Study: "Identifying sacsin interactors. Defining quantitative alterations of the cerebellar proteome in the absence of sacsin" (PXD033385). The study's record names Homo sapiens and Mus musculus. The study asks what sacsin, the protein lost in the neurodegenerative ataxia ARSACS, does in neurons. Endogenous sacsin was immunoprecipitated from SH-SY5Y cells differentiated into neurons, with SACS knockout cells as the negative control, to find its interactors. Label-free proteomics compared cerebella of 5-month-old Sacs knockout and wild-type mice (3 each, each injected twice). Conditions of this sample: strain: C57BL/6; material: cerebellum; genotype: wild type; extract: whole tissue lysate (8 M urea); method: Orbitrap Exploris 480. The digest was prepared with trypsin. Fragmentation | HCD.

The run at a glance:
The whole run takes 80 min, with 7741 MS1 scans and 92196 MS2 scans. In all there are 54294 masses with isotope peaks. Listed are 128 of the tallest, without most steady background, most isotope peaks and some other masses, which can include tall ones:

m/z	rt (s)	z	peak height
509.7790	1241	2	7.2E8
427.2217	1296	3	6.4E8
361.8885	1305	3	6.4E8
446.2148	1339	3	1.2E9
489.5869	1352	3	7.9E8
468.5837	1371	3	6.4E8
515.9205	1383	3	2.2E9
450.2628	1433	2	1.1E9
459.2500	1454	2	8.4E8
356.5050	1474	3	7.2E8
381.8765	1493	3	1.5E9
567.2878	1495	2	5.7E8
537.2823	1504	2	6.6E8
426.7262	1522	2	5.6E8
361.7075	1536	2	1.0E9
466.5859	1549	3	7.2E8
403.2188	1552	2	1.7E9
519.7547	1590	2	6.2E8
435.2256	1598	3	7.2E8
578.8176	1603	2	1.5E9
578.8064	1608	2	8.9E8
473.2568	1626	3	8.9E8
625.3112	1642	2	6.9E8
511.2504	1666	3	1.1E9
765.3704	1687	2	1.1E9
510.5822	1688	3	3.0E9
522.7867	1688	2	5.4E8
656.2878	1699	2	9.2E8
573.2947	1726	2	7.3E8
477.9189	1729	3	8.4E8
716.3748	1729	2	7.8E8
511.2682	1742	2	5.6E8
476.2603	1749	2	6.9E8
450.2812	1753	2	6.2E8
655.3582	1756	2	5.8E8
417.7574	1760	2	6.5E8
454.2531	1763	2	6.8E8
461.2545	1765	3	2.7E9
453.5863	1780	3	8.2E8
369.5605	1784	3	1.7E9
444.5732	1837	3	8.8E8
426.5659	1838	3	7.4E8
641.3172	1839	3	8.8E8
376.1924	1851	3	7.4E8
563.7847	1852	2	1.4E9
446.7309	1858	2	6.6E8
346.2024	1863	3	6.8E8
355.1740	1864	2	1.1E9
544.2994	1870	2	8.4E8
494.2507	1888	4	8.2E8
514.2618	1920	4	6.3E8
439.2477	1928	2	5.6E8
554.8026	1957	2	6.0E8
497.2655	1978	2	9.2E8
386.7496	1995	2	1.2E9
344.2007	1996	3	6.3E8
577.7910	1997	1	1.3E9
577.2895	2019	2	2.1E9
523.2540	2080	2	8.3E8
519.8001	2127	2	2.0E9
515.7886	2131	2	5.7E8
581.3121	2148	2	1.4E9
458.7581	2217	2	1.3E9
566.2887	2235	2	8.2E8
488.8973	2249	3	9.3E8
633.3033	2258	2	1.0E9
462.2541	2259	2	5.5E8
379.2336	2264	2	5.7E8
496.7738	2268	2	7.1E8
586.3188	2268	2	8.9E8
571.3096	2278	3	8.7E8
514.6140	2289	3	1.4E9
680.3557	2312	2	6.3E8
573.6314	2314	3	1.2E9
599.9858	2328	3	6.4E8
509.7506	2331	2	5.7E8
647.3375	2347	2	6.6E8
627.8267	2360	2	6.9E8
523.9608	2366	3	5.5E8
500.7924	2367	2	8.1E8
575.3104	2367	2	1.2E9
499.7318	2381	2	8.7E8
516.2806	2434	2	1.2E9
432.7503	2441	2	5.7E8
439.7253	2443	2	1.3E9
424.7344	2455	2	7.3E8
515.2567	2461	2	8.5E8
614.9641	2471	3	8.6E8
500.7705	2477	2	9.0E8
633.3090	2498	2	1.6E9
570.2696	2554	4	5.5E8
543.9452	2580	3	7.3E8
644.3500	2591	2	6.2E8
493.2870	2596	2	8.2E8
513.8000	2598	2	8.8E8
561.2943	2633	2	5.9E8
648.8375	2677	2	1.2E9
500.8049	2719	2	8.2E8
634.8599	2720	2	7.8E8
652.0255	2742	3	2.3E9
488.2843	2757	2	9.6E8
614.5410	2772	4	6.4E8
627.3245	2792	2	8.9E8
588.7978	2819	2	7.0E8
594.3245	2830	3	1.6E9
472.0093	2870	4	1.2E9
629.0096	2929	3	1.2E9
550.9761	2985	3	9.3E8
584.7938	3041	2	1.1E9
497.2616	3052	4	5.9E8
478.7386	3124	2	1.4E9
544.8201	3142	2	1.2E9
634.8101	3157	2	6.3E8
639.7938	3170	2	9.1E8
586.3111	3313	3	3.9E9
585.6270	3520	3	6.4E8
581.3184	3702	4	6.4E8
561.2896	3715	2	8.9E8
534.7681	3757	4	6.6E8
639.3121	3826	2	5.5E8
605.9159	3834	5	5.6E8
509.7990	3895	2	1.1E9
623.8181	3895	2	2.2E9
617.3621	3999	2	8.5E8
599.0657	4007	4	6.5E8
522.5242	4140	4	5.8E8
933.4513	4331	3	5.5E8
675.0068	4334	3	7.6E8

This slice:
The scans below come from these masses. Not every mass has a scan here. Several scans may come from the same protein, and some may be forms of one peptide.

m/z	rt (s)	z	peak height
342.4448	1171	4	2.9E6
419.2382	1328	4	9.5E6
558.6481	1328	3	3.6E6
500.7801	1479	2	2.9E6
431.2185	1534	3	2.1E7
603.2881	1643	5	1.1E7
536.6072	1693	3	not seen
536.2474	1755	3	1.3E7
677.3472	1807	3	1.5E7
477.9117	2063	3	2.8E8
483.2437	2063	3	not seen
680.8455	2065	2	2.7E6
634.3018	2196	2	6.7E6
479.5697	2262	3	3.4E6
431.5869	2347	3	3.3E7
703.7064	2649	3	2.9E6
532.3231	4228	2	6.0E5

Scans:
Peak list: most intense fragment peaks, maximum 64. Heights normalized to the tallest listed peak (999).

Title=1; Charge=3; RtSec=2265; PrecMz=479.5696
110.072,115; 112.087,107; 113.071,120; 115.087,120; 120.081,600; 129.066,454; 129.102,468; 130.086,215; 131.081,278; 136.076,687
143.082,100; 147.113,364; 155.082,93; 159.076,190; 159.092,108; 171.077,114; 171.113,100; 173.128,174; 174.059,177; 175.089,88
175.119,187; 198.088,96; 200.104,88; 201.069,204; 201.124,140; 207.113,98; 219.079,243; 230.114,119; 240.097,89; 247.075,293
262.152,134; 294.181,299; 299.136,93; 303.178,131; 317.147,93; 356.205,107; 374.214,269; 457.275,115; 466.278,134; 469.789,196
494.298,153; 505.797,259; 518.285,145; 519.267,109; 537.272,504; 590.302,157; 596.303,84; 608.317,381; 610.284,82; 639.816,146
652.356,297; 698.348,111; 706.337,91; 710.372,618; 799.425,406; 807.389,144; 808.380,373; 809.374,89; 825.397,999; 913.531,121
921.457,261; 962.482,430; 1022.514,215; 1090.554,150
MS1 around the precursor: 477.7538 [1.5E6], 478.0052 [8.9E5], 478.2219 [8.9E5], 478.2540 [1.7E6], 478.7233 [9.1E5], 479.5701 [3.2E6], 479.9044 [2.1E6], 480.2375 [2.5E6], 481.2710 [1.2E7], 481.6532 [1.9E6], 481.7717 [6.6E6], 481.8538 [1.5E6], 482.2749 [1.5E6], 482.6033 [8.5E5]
Peaks accounted for:
| m/z | ion |
|---|---|
| 112.09 | imm. R-NH3 |
| 120.08 | imm. F |
| 129.10 | y1-H2O |
| 130.09 | y1-NH3 |
| 131.08 | a2 |
| 136.08 | imm. Y |
| 147.11 | y1 |
| 159.08 | b2 |
| 159.09 | imm. W |
| 299.14 | int(STQ-H2O) |
| 317.15 | int(STQ) |
| 466.28 | y3 |
| 596.30 | y8²⁺ |
| 639.82 | y9²⁺ |
| 652.36 | y4 |
| 799.43 | y5 |
| 962.48 | y6 |
| 1090.55 | y7 |
Suggested sequence: ASSTQYFWYRK, 99%

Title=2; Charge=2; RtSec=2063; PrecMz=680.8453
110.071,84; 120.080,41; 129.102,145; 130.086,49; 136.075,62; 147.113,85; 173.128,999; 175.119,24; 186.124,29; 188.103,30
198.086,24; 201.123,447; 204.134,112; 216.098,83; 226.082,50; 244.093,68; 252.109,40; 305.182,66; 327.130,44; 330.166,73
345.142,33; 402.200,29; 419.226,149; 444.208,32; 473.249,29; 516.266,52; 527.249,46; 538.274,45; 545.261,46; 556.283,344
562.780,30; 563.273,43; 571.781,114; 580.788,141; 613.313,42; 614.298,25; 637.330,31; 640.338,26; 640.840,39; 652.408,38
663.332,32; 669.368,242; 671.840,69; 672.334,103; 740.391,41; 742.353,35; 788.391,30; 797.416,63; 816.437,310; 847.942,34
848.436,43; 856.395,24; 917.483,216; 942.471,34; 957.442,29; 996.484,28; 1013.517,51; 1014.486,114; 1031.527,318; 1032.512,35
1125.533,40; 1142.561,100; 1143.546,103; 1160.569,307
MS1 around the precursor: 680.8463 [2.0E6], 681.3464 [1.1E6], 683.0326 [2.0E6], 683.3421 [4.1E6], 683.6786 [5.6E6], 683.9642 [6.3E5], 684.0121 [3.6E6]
Peaks accounted for:
| m/z | ion |
|---|---|
| 110.07 | imm. H |
| 120.08 | imm. F |
| 129.10 | y1-H2O |
| 130.09 | y1-NH3 |
| 147.11 | y1 |
| 173.13 | a2 |
| 186.12 | y2-H2O |
| 188.10 | int(NT-CO) |
| 198.09 | int(NT-H2O) |
| 201.12 | b2 |
| 204.13 | y2 |
| 216.10 | int(NT) |
| 226.08 | int(EN-H2O) |
| 244.09 | int(EN) |
| 252.11 | int(HN) |
| 305.18 | y3 |
| 327.13 | int(ENT-H2O) |
| 330.17 | b3 |
| 345.14 | int(ENT) |
| 402.20 | y4-NH3 |
| 419.23 | y4 |
| 444.21 | b4 |
| 516.27 | y9²⁺ |
| 527.25 | b5-H2O |
| 538.27 | y5-H2O |
| 545.26 | b5 |
| 556.28 | y5 |
| 571.78 | y10-H2O²⁺ |
| 580.79 | y10²⁺ |
| 637.33 | y11²⁺ |
| 669.37 | y6 |
| 671.84 | precursor-H2O²⁺ |
| 672.33 | precursor-NH3²⁺ |
| 816.44 | y7 |
| 917.48 | y8 |
| 942.47 | b8 |
| 1013.52 | y9-H2O |
| 1031.53 | y9 |
| 1142.56 | y10-H2O |
| 1143.55 | y10-NH3 |
| 1160.57 | y10 |
Suggested sequence: SLENTFIHNTGK, 99%

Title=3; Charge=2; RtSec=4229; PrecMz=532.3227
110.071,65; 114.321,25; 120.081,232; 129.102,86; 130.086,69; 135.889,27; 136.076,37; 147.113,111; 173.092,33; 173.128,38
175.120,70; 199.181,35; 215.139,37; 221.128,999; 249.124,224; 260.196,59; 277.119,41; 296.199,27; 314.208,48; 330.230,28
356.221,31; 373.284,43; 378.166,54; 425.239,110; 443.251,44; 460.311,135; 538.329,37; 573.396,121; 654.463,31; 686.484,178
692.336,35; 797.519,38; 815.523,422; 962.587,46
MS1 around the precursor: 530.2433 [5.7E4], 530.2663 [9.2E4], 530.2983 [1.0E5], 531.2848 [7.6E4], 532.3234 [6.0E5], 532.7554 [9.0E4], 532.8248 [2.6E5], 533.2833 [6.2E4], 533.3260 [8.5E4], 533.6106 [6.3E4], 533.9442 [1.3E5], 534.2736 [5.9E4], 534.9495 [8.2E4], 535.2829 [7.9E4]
Peaks accounted for:
| m/z | ion |
|---|---|
| 120.08 | imm. F |
| 129.10 | y1-H2O |
| 130.09 | y1-NH3 |
| 147.11 | y1 |
| 221.13 | a2 |
| 249.12 | b2 |
| 260.20 | y2 |
| 277.12 | int(FE) |
| 296.20 | int(LIS-H2O) |
| 314.21 | int(LIS) |
| 373.28 | y3 |
| 378.17 | b3 |
| 443.25 | int(ELIS) |
| 460.31 | y4 |
| 573.40 | y5 |
| 686.48 | y6 |
| 797.52 | y7-H2O |
| 815.52 | y7 |
| 962.59 | y8 |
Suggested sequence: TFELISIIK, 99%

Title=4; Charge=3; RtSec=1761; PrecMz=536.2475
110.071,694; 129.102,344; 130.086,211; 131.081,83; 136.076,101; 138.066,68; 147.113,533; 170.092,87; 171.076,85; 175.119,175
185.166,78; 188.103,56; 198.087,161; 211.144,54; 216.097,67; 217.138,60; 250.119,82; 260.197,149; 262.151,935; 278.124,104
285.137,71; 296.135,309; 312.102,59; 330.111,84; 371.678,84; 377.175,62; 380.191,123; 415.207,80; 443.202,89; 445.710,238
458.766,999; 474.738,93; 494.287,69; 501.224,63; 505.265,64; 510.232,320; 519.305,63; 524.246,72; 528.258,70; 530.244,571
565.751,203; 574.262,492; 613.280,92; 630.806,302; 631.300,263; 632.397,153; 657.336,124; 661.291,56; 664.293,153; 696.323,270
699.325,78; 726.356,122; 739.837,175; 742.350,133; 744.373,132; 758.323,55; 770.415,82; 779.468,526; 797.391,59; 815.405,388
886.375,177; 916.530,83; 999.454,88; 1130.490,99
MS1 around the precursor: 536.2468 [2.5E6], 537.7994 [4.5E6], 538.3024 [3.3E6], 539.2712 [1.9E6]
Peaks accounted for:
| m/z | ion |
|---|---|
| 175.12 | y1 |
| 188.10 | a2 |
| 198.09 | b2-H2O |
| 216.10 | b2 |
| 262.15 | y2 |
| 330.11 | b3-NH3 |
| 371.68 | y6-NH3²⁺ |
| 377.18 | y3 |
| 380.19 | y6²⁺ |
| 445.71 | y7²⁺ |
| 501.22 | y8-H2O²⁺ |
| 510.23 | y8²⁺ |
| 530.24 | precursor-H2O³⁺ |
| 565.75 | y9-NH3²⁺ |
| 574.26 | y9²⁺ |
| 630.81 | y10²⁺ |
| 664.29 | b11-H2O²⁺ |
| 696.32 | y11²⁺ |
| 739.84 | y12²⁺ |
| 742.35 | y6-NH3 |
| 1130.49 | y9-NH3 |
Suggested sequence: QSMLQEMPERDSR, 99%

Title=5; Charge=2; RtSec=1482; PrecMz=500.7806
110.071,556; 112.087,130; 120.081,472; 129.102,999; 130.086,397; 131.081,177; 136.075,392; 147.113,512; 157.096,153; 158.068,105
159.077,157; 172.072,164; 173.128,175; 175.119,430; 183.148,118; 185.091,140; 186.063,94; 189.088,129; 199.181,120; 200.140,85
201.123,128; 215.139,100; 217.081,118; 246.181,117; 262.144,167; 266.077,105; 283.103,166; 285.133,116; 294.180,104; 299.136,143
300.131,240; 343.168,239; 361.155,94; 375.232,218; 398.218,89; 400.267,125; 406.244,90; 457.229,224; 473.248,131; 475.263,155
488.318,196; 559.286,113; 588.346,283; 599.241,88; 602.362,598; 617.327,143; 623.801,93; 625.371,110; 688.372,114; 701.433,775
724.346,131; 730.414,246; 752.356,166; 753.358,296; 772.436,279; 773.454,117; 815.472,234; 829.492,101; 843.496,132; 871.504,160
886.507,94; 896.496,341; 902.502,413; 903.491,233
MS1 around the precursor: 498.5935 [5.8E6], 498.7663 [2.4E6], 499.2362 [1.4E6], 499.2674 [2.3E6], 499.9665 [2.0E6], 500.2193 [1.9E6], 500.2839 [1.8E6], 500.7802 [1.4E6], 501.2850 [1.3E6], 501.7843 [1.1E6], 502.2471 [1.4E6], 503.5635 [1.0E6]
Peaks accounted for:
| m/z | ion |
|---|---|
| 112.09 | imm. R-NH3 |
| 172.07 | b2 |
| 175.12 | y1 |
| 283.10 | b3-NH3 |
| 300.13 | b3 |
| 375.23 | y3 |
| 406.24 | y7-H2O²⁺ |
| 488.32 | y4 |
| 602.36 | y5 |
| 701.43 | y6 |
| 829.49 | y7 |
| 886.51 | y8 |
Suggested sequence: NGQVNLTVR, 99%

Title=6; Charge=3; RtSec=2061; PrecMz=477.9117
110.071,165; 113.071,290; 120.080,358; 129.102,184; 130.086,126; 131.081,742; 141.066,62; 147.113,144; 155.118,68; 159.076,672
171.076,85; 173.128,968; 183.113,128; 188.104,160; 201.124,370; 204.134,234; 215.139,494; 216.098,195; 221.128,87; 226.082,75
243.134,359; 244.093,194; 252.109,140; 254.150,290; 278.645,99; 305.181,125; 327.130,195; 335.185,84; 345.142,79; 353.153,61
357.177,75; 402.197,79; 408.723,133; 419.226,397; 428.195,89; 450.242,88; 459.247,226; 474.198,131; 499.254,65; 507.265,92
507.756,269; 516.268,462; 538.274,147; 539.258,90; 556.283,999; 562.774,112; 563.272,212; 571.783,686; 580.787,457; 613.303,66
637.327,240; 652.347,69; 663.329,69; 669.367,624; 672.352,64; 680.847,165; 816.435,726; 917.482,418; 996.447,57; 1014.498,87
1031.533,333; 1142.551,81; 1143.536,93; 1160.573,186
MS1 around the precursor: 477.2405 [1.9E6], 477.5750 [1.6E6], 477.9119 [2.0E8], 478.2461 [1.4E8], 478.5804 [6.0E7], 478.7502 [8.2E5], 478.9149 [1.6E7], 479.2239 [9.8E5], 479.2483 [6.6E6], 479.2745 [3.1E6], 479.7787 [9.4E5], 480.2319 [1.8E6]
Relative to scan 2, the neutral mass is about 71.04 Da heavier. The peaks in common include that scan's y6, y7, y8, y9, y9²⁺, y10, y10²⁺ and y11²⁺.
Peaks accounted for:
| m/z | ion |
|---|---|
| 110.07 | imm. H |
| 120.08 | imm. F |
| 129.10 | y1-H2O |
| 130.09 | y1-NH3 |
| 131.08 | a2 |
| 141.07 | b2-H2O |
| 147.11 | y1 |
| 159.08 | b2 |
| 173.13 | int(SL-CO) |
| 183.11 | int(SL-H2O) |
| 188.10 | int(NT-CO) |
| 201.12 | int(SL) |
| 204.13 | y2 |
| 215.14 | int(LE-CO) |
| 216.10 | int(NT) |
| 226.08 | int(EN-H2O) |
| 243.13 | int(LE) |
| 244.09 | int(EN) |
| 252.11 | int(HN) |
| 254.15 | b3-H2O |
| 278.65 | y5²⁺ |
| 305.18 | y3 |
| 327.13 | int(ENT-H2O) |
| 335.19 | y6²⁺ |
| 345.14 | int(ENT) |
| 357.18 | int(LEN) |
| 402.20 | y4-NH3 |
| 408.72 | y7²⁺ |
| 419.23 | y4 |
| 450.24 | y8-H2O²⁺ |
| 459.25 | y8²⁺ |
| 507.76 | y9-NH3²⁺ |
| 516.27 | y9²⁺ |
| 538.27 | y5-H2O |
| 539.26 | y5-NH3 |
| 556.28 | y5 |
| 571.78 | y10-H2O²⁺ |
| 580.79 | y10²⁺ |
| 637.33 | y11²⁺ |
| 652.35 | y6-NH3 |
| 669.37 | y6 |
| 680.85 | y12²⁺ |
| 816.44 | y7 |
| 917.48 | y8 |
| 1014.50 | y9-NH3 |
| 1031.53 | y9 |
| 1142.55 | y10-H2O |
| 1143.54 | y10-NH3 |
| 1160.57 | y10 |
Suggested sequence: ASLENTFIHNTGK, 99%

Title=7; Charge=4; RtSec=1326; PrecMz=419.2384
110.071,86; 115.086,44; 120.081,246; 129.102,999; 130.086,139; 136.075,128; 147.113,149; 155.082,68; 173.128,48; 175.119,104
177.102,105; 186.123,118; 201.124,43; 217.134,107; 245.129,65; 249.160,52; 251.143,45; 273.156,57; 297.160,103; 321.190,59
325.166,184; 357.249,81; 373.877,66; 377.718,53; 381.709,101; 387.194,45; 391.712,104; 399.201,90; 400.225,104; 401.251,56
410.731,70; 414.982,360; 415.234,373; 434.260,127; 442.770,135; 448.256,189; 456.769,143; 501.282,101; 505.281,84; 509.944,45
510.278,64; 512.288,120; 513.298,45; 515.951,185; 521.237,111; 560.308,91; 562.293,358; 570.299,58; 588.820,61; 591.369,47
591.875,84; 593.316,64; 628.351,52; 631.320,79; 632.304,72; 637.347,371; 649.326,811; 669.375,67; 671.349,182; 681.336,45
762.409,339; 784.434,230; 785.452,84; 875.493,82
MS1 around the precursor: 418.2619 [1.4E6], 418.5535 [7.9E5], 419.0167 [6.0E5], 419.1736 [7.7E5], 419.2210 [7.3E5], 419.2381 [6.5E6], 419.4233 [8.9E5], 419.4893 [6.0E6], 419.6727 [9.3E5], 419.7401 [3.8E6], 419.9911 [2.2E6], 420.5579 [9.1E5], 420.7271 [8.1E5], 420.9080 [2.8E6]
Peaks accounted for:
| m/z | ion |
|---|---|
| 120.08 | imm. F |
| 129.10 | y1-H2O |
| 130.09 | y1-NH3 |
| 147.11 | y1 |
| 155.08 | int(PG) |
| 173.13 | int(LS-CO) |
| 186.12 | int(GK) |
| 201.12 | int(LS) |
| 217.13 | int(PF-CO) |
| 245.13 | int(PF) |
| 273.16 | b3 |
| 325.17 | y6²⁺ |
| 373.88 | y10³⁺ |
| 381.71 | y7²⁺ |
| 391.71 | b8-NH3²⁺ |
| 399.20 | int(PGPF) |
| 400.23 | b8²⁺ |
| 401.25 | b4 |
| 414.98 | precursor-NH3⁴⁺ |
| 415.23 | int(GPFL) |
| 448.26 | b9-NH3²⁺ |
| 456.77 | b9²⁺ |
| 509.94 | b15³⁺ |
| 510.28 | b15³⁺ M+1 |
| 512.29 | int(PGPFL) |
| 515.95 | y15³⁺ |
| 560.31 | y10²⁺ |
| 562.29 | y5 |
| 588.82 | y11²⁺ |
| 631.32 | y6-H2O |
| 632.30 | y6-NH3 |
| 637.35 | y12²⁺ |
| 649.33 | y6 |
| 762.41 | y7 |
| 875.49 | y8 |
Suggested sequence: KSGKPGPFLLSGSRDK, 99%

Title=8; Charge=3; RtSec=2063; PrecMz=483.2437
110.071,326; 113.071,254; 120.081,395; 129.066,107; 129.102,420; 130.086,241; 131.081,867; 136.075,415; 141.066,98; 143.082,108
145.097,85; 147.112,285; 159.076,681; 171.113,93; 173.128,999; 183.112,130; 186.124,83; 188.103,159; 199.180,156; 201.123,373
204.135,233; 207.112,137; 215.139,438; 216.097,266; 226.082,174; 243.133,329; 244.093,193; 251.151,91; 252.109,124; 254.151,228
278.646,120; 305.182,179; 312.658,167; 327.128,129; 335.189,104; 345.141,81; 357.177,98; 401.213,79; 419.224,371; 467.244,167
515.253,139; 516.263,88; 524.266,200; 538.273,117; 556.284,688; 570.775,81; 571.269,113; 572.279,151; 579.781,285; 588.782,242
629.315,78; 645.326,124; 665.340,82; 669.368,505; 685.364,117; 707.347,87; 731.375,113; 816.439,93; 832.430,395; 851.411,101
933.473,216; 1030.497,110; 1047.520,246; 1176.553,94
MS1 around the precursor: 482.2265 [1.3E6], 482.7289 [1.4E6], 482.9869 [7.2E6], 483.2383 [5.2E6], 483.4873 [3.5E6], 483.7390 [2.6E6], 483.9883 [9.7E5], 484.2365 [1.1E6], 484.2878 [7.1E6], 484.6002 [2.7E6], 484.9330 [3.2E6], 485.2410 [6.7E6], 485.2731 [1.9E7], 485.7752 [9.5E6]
Peaks accounted for: no assignments
Suggested sequence: no confident match

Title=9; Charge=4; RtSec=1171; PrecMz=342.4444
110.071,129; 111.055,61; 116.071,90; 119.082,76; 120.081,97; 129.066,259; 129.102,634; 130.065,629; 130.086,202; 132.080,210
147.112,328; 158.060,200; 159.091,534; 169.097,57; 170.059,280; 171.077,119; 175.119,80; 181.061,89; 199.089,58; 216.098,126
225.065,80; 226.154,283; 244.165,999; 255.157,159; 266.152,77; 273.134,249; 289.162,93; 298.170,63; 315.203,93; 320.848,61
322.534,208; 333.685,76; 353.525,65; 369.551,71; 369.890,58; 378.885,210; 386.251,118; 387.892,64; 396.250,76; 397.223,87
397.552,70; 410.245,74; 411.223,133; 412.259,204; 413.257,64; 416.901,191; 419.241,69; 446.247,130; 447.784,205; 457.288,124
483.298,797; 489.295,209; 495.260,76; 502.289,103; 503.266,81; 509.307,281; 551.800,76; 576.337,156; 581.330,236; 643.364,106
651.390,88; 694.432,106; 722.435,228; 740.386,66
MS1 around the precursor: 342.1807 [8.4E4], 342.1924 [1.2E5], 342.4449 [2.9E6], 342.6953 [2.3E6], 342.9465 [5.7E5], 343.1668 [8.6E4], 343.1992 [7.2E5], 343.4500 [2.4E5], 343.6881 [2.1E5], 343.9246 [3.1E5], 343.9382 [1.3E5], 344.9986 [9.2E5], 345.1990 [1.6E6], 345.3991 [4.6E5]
Peaks accounted for:
| m/z | ion |
|---|---|
| 129.10 | y1-H2O |
| 130.09 | y1-NH3 |
| 147.11 | y1 |
| 159.09 | imm. W |
| 216.10 | b2 |
| 226.15 | y2-H2O |
| 244.17 | y2 |
| 255.16 | y5²⁺ |
| 266.15 | int(PPA) |
| 315.20 | y3 |
| 322.53 | y9³⁺ |
| 386.25 | int(TRK) |
| 412.26 | y4 |
| 447.78 | y8²⁺ |
| 457.29 | int(ATRK) |
| 483.30 | y9²⁺ |
| 509.31 | y5 |
| 576.34 | y10²⁺ |
Suggested sequence: TNWATRKPPAPK, 99%

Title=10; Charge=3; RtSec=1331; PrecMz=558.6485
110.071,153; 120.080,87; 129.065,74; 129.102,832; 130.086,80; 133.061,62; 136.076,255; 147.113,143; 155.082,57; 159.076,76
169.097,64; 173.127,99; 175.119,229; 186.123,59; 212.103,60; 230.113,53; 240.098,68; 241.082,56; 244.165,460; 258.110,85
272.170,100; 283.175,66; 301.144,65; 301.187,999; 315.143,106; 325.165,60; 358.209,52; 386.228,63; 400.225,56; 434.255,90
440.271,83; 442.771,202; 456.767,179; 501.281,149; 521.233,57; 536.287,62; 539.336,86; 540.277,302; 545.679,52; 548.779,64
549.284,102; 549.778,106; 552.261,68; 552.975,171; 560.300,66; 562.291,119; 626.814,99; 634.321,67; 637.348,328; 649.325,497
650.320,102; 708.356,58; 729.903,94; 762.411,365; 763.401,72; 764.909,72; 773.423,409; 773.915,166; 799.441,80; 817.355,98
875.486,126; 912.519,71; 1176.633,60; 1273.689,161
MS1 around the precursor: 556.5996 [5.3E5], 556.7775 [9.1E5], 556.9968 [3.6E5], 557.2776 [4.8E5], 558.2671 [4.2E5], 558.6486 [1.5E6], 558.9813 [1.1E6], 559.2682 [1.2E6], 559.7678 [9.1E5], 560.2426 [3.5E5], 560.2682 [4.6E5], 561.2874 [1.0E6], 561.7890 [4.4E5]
Same neutral mass as scan 7, at another charge and at about the same time. The peaks in common include scan 7's b9²⁺, y1, y5, y6, y6²⁺, y7, y8 and y12²⁺.
Peaks accounted for:
| m/z | ion |
|---|---|
| 120.08 | imm. F |
| 129.10 | y1-H2O |
| 130.09 | y1-NH3 |
| 147.11 | y1 |
| 283.18 | int(GKP) |
| 325.17 | y6²⁺ |
| 358.21 | int(PFL) |
| 400.23 | b8²⁺ |
| 456.77 | b9²⁺ |
| 552.98 | precursor-NH3³⁺ |
| 562.29 | y5 |
| 637.35 | y12²⁺ |
| 649.33 | y6 |
| 729.90 | y14²⁺ |
| 762.41 | y7 |
| 764.91 | y15-NH3²⁺ |
| 773.42 | y15²⁺ |
| 799.44 | b8 |
| 875.49 | y8 |
| 912.52 | b9 |
| 1176.63 | y11 |
| 1273.69 | y12 |
Suggested sequence: KSGKPGPFLLSGSRDK, 99%

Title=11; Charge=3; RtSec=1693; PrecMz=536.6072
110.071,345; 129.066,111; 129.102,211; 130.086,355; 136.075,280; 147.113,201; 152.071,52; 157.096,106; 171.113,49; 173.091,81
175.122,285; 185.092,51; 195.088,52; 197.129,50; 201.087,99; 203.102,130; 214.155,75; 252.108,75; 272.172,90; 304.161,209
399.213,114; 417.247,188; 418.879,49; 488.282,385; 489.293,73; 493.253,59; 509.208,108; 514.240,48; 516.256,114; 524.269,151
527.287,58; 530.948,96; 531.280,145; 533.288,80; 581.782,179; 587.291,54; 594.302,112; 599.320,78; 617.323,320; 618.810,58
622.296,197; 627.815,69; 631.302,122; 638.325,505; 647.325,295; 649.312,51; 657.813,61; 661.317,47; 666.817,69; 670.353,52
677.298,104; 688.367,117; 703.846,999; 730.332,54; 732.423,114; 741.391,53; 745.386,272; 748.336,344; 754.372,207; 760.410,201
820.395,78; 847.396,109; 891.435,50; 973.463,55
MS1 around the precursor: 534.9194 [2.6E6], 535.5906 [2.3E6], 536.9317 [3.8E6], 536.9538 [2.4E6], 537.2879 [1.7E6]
Peaks accounted for:
| m/z | ion |
|---|---|
| 110.07 | imm. H |
| 136.08 | imm. Y |
| 175.12 | y1 |
| 399.21 | y3 |
| 514.24 | y4 |
| 516.26 | b4-NH3 |
| 533.29 | b4 |
| 647.33 | b5 |
| 677.30 | y5 |
| 730.33 | y6-H2O |
| 748.34 | y6 |
| 760.41 | b6 |
| 847.40 | y7 |
Suggested sequence: NRYVNIVAYDHSR with an M+1 precursor, 99%

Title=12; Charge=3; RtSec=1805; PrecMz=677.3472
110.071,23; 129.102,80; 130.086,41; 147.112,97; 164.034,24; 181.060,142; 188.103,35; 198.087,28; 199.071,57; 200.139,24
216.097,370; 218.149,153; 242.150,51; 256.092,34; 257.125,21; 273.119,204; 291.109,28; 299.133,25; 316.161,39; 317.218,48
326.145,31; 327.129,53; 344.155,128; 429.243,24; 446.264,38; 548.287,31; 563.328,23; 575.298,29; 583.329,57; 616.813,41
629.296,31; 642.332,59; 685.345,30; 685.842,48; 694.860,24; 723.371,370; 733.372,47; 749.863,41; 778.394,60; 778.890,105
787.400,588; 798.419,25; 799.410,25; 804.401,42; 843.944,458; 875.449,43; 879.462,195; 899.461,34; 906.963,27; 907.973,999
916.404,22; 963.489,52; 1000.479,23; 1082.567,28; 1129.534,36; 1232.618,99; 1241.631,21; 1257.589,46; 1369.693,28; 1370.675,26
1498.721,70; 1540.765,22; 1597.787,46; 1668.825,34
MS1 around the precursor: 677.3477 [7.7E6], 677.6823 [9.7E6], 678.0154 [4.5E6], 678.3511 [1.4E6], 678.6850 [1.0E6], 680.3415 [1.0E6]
Peaks accounted for:
| m/z | ion |
|---|---|
| 129.10 | y1-H2O |
| 130.09 | y1-NH3 |
| 147.11 | y1 |
| 188.10 | a2 |
| 198.09 | b2-H2O |
| 199.07 | b2-NH3 |
| 200.14 | y2-H2O |
| 216.10 | b2 |
| 218.15 | y2 |
| 242.15 | int(IQ) |
| 256.09 | b3-NH3 |
| 257.13 | int(QGA) |
| 273.12 | b3 |
| 316.16 | a4 |
| 317.22 | y3 |
| 326.15 | b4-H2O |
| 327.13 | b4-NH3 |
| 344.16 | b4 |
| 446.26 | y4 |
| 575.30 | y5 |
| 616.81 | y12²⁺ |
| 694.86 | y13²⁺ |
| 723.37 | y14²⁺ |
| 733.37 | y7 |
| 778.39 | y15-H2O²⁺ |
| 778.89 | y15-NH3²⁺ |
| 787.40 | y15²⁺ |
| 798.42 | b8 |
| 804.40 | y8 |
| 843.94 | y16²⁺ |
| 875.45 | y9 |
| 879.46 | y17²⁺ |
| 899.46 | y18-NH3²⁺ |
| 907.97 | y18²⁺ |
| 963.49 | y19-NH3²⁺ |
| 1232.62 | y12 |
Suggested sequence: SQGAIQGRPPYAASAEEVAK, 99%

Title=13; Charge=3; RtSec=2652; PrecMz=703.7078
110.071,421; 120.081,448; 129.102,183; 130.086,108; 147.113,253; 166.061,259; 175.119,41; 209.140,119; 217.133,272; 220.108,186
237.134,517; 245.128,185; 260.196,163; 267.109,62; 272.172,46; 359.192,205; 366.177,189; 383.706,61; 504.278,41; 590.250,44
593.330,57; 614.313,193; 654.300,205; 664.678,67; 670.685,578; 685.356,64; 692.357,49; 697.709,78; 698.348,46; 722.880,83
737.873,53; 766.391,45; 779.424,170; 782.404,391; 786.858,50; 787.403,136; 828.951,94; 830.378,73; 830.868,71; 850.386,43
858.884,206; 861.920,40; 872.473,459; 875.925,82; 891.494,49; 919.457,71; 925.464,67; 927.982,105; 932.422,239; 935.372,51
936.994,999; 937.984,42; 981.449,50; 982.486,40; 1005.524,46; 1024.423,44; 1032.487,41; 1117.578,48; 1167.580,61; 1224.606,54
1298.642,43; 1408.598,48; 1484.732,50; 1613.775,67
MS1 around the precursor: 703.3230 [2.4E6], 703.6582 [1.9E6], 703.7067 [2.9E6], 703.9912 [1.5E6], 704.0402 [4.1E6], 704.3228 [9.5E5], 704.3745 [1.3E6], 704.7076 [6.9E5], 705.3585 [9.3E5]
Peaks accounted for:
| m/z | ion |
|---|---|
| 110.07 | imm. H |
| 120.08 | imm. F |
| 129.10 | y1-H2O |
| 130.09 | y1-NH3 |
| 147.11 | y1 |
| 209.14 | a2 |
| 237.13 | b2 |
| 260.20 | y2 |
| 267.11 | int(HE) |
| 366.18 | b3 |
| 593.33 | y5 |
| 670.69 | y18³⁺ |
| 697.71 | precursor-H2O³⁺ |
| 722.88 | y13²⁺ |
| 779.42 | y14²⁺ |
| 787.40 | b15²⁺ |
| 828.95 | y15²⁺ |
| 872.47 | y16²⁺ |
| 891.49 | y8 |
| 925.46 | b17²⁺ |
| 927.98 | y17-H2O²⁺ |
| 936.99 | y17²⁺ |
| 1005.52 | y18²⁺ |
| 1117.58 | y10 |
Suggested sequence: VHESVIGRNPEGQLGFELK, 99%
Looks chimeric with: FPFGSSC(+57.02)TGTFHPAPSAPDK [z=3] - b2 245.13, y3 359.19, y6 614.31, y8 782.40, y9 919.46, y11 1167.58, y12 1224.61

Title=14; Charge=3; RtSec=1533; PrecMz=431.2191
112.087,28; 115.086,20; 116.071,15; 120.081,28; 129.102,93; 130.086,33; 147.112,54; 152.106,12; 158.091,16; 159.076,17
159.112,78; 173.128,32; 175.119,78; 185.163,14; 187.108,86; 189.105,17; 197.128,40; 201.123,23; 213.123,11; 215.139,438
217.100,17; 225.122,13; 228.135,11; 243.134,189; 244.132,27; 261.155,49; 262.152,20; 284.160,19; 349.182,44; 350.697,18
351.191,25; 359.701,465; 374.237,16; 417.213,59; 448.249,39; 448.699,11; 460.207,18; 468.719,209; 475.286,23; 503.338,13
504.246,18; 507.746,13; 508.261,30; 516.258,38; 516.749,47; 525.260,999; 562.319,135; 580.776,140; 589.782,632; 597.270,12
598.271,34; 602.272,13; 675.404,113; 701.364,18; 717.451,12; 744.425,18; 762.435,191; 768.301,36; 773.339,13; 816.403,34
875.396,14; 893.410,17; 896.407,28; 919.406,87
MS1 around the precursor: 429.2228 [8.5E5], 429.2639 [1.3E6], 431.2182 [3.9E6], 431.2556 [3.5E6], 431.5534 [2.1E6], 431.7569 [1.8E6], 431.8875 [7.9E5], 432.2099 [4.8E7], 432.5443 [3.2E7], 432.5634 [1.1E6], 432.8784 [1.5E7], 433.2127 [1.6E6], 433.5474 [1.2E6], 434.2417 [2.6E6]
Peaks accounted for:
| m/z | ion |
|---|---|
| 112.09 | imm. R-NH3 |
| 158.09 | y1-NH3 |
| 159.11 | int(VS-CO) |
| 175.12 | y1 |
| 187.11 | int(VS) |
| 189.11 | int(LC-CO) |
| 215.14 | a2 |
| 217.10 | int(LC) |
| 225.12 | b2-H2O |
| 243.13 | b2 |
| 262.15 | y2 |
| 349.18 | y3 |
| 350.70 | y6-H2O²⁺ |
| 351.19 | y6-NH3²⁺ |
| 359.70 | y6²⁺ |
| 417.21 | y7²⁺ |
| 448.25 | y4 |
| 460.21 | y8-NH3²⁺ |
| 468.72 | y8²⁺ |
| 516.26 | y9-H2O²⁺ |
| 516.75 | y9-NH3²⁺ |
| 525.26 | y9²⁺ |
| 580.78 | y10-H2O²⁺ |
| 589.78 | y10²⁺ |
| 701.36 | y6-NH3 |
| 919.41 | y8-NH3 |
Suggested sequence: LELCDNRVSSR, 99%

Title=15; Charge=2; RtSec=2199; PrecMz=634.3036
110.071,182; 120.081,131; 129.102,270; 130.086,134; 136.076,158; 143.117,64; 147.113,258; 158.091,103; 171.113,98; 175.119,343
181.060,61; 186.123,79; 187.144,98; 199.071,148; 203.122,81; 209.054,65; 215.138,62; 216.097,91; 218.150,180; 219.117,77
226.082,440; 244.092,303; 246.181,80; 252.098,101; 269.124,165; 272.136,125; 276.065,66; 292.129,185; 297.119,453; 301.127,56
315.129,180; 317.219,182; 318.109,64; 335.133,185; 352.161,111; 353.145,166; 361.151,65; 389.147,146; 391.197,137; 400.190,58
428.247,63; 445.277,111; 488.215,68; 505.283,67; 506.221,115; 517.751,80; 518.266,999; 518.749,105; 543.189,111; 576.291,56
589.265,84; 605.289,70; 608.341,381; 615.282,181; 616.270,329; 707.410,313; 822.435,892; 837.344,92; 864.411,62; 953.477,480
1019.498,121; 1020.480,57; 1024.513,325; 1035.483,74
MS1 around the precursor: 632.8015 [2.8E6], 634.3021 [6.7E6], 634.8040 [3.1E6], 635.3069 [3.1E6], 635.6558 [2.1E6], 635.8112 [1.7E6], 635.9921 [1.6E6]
Peaks accounted for:
| m/z | ion |
|---|---|
| 129.10 | y1-H2O |
| 130.09 | y1-NH3 |
| 136.08 | imm. Y |
| 143.12 | int(VA-CO) |
| 147.11 | y1 |
| 171.11 | int(VA) |
| 216.10 | a2 |
| 218.15 | y2 |
| 226.08 | b2-H2O |
| 244.09 | b2 |
| 292.13 | int(YQ) |
| 297.12 | b3-H2O |
| 315.13 | b3 |
| 317.22 | y3 |
| 391.20 | int(VYQ) |
| 428.25 | y4-NH3 |
| 445.28 | y4 |
| 506.22 | int(DVYQ) |
| 543.19 | b5-H2O |
| 608.34 | y5 |
| 707.41 | y6 |
| 822.44 | y7 |
| 953.48 | y8 |
| 1024.51 | y9 |
Suggested sequence: ENAMDVYQVAK, 99%

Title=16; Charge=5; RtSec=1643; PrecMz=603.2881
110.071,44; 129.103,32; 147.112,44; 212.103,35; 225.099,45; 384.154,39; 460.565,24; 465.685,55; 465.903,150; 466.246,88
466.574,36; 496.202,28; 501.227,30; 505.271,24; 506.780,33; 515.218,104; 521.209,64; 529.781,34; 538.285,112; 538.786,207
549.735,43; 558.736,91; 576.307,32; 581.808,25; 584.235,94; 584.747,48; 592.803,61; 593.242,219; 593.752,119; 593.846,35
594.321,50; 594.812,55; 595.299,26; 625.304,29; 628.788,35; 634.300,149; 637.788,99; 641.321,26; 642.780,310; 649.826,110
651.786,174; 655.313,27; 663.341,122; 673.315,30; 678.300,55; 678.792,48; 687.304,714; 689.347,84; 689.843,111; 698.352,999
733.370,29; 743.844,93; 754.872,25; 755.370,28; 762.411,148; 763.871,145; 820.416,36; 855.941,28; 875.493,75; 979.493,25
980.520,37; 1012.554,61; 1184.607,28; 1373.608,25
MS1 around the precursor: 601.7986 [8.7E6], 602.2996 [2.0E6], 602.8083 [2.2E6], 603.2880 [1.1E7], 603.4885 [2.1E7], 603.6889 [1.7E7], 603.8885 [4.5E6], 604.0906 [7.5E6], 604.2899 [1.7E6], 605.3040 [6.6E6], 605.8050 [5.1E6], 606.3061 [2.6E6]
Peaks accounted for:
| m/z | ion |
|---|---|
| 110.07 | imm. H |
| 129.10 | y1-H2O |
| 147.11 | y1 |
| 212.10 | int(PN) |
| 384.15 | int(PNGD) |
| 465.69 | b8²⁺ |
| 465.90 | y13³⁺ |
| 505.27 | y4 |
| 506.78 | y9²⁺ |
| 515.22 | b9²⁺ |
| 521.21 | int(PNGDH) |
| 549.74 | b10-H2O²⁺ |
| 558.74 | b10²⁺ |
| 576.31 | y5 |
| 592.80 | y11²⁺ |
| 593.24 | b11-H2O²⁺ |
| 642.78 | b12-H2O²⁺ |
| 649.83 | y12²⁺ |
| 651.79 | b12²⁺ |
| 663.34 | y6 |
| 678.30 | b13-H2O²⁺ |
| 678.79 | b13-NH3²⁺ |
| 687.30 | b13²⁺ |
| 689.35 | y13-H2O²⁺ |
| 689.84 | y13-NH3²⁺ |
| 698.35 | y13²⁺ |
| 743.84 | b14²⁺ |
| 754.87 | y14-H2O²⁺ |
| 755.37 | y14-H2O²⁺ M+1 |
| 762.41 | y7 |
| 763.87 | y14²⁺ |
| 820.42 | y15²⁺ |
| 875.49 | y8 |
| 1012.55 | y9 |
| 1184.61 | y11 |
| 1373.61 | b13 |
Suggested sequence: TMHGHDHNVSSVAIMPNGDHIVSASRDK, 99%

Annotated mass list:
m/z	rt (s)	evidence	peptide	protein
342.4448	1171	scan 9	TNWATRKPPAPK	Tial1 (or a close relative)
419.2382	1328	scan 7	KSGKPGPFLLSGSRDK	Pafah1b1
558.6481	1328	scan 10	KSGKPGPFLLSGSRDK	Pafah1b1
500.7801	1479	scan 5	NGQVNLTVR	Magi2
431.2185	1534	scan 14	LELCDNRVSSR	Uqcrh
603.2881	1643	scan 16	TMHGHDHNVSSVAIMPNGDHIVSASRDK	Pafah1b1
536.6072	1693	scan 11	NRYVNIVAYDHSR with an M+1 precursor	Ptprz1
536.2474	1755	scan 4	QSMLQEMPERDSR	Uqcc3
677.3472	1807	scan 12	SQGAIQGRPPYAASAEEVAK	FAM120A
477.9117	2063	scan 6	ASLENTFIHNTGK	Ptprz1
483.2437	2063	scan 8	unlabelled	-
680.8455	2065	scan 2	SLENTFIHNTGK	Ptprz1
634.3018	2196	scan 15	ENAMDVYQVAK	Ptprz1
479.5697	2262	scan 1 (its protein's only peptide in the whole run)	ASSTQYFWYRK	Slc6a20a (or a close relative) (rests on one peptide)
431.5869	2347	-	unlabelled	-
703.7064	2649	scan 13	VHESVIGRNPEGQLGFELK	Magi2
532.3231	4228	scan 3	TFELISIIK	Ptprz1

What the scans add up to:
- Scans 2, 3, 6, 11 and 15: 5 peptides of Receptor-type tyrosine-protein phosphatase zeta (Ptprz1, B9EKR1). These scans cover residues 88-100, 1751-1763, 2198-2206 and 2243-2253 of its 2312 residues.
- Scans 5 and 13: 2 peptides of Membrane-associated guanylate kinase, WW and PDZ domain-containing protein 2 (Magi2, Q9WVQ1). These scans cover residues 15-33 and 850-858 of its 1275 residues.
- Scans 7, 10 and 16: 2 peptides of Platelet-activating factor acetylhydrolase IB subunit beta (Pafah1b1, P63005). These scans cover residues 187-214 and 303-318 of its 410 residues.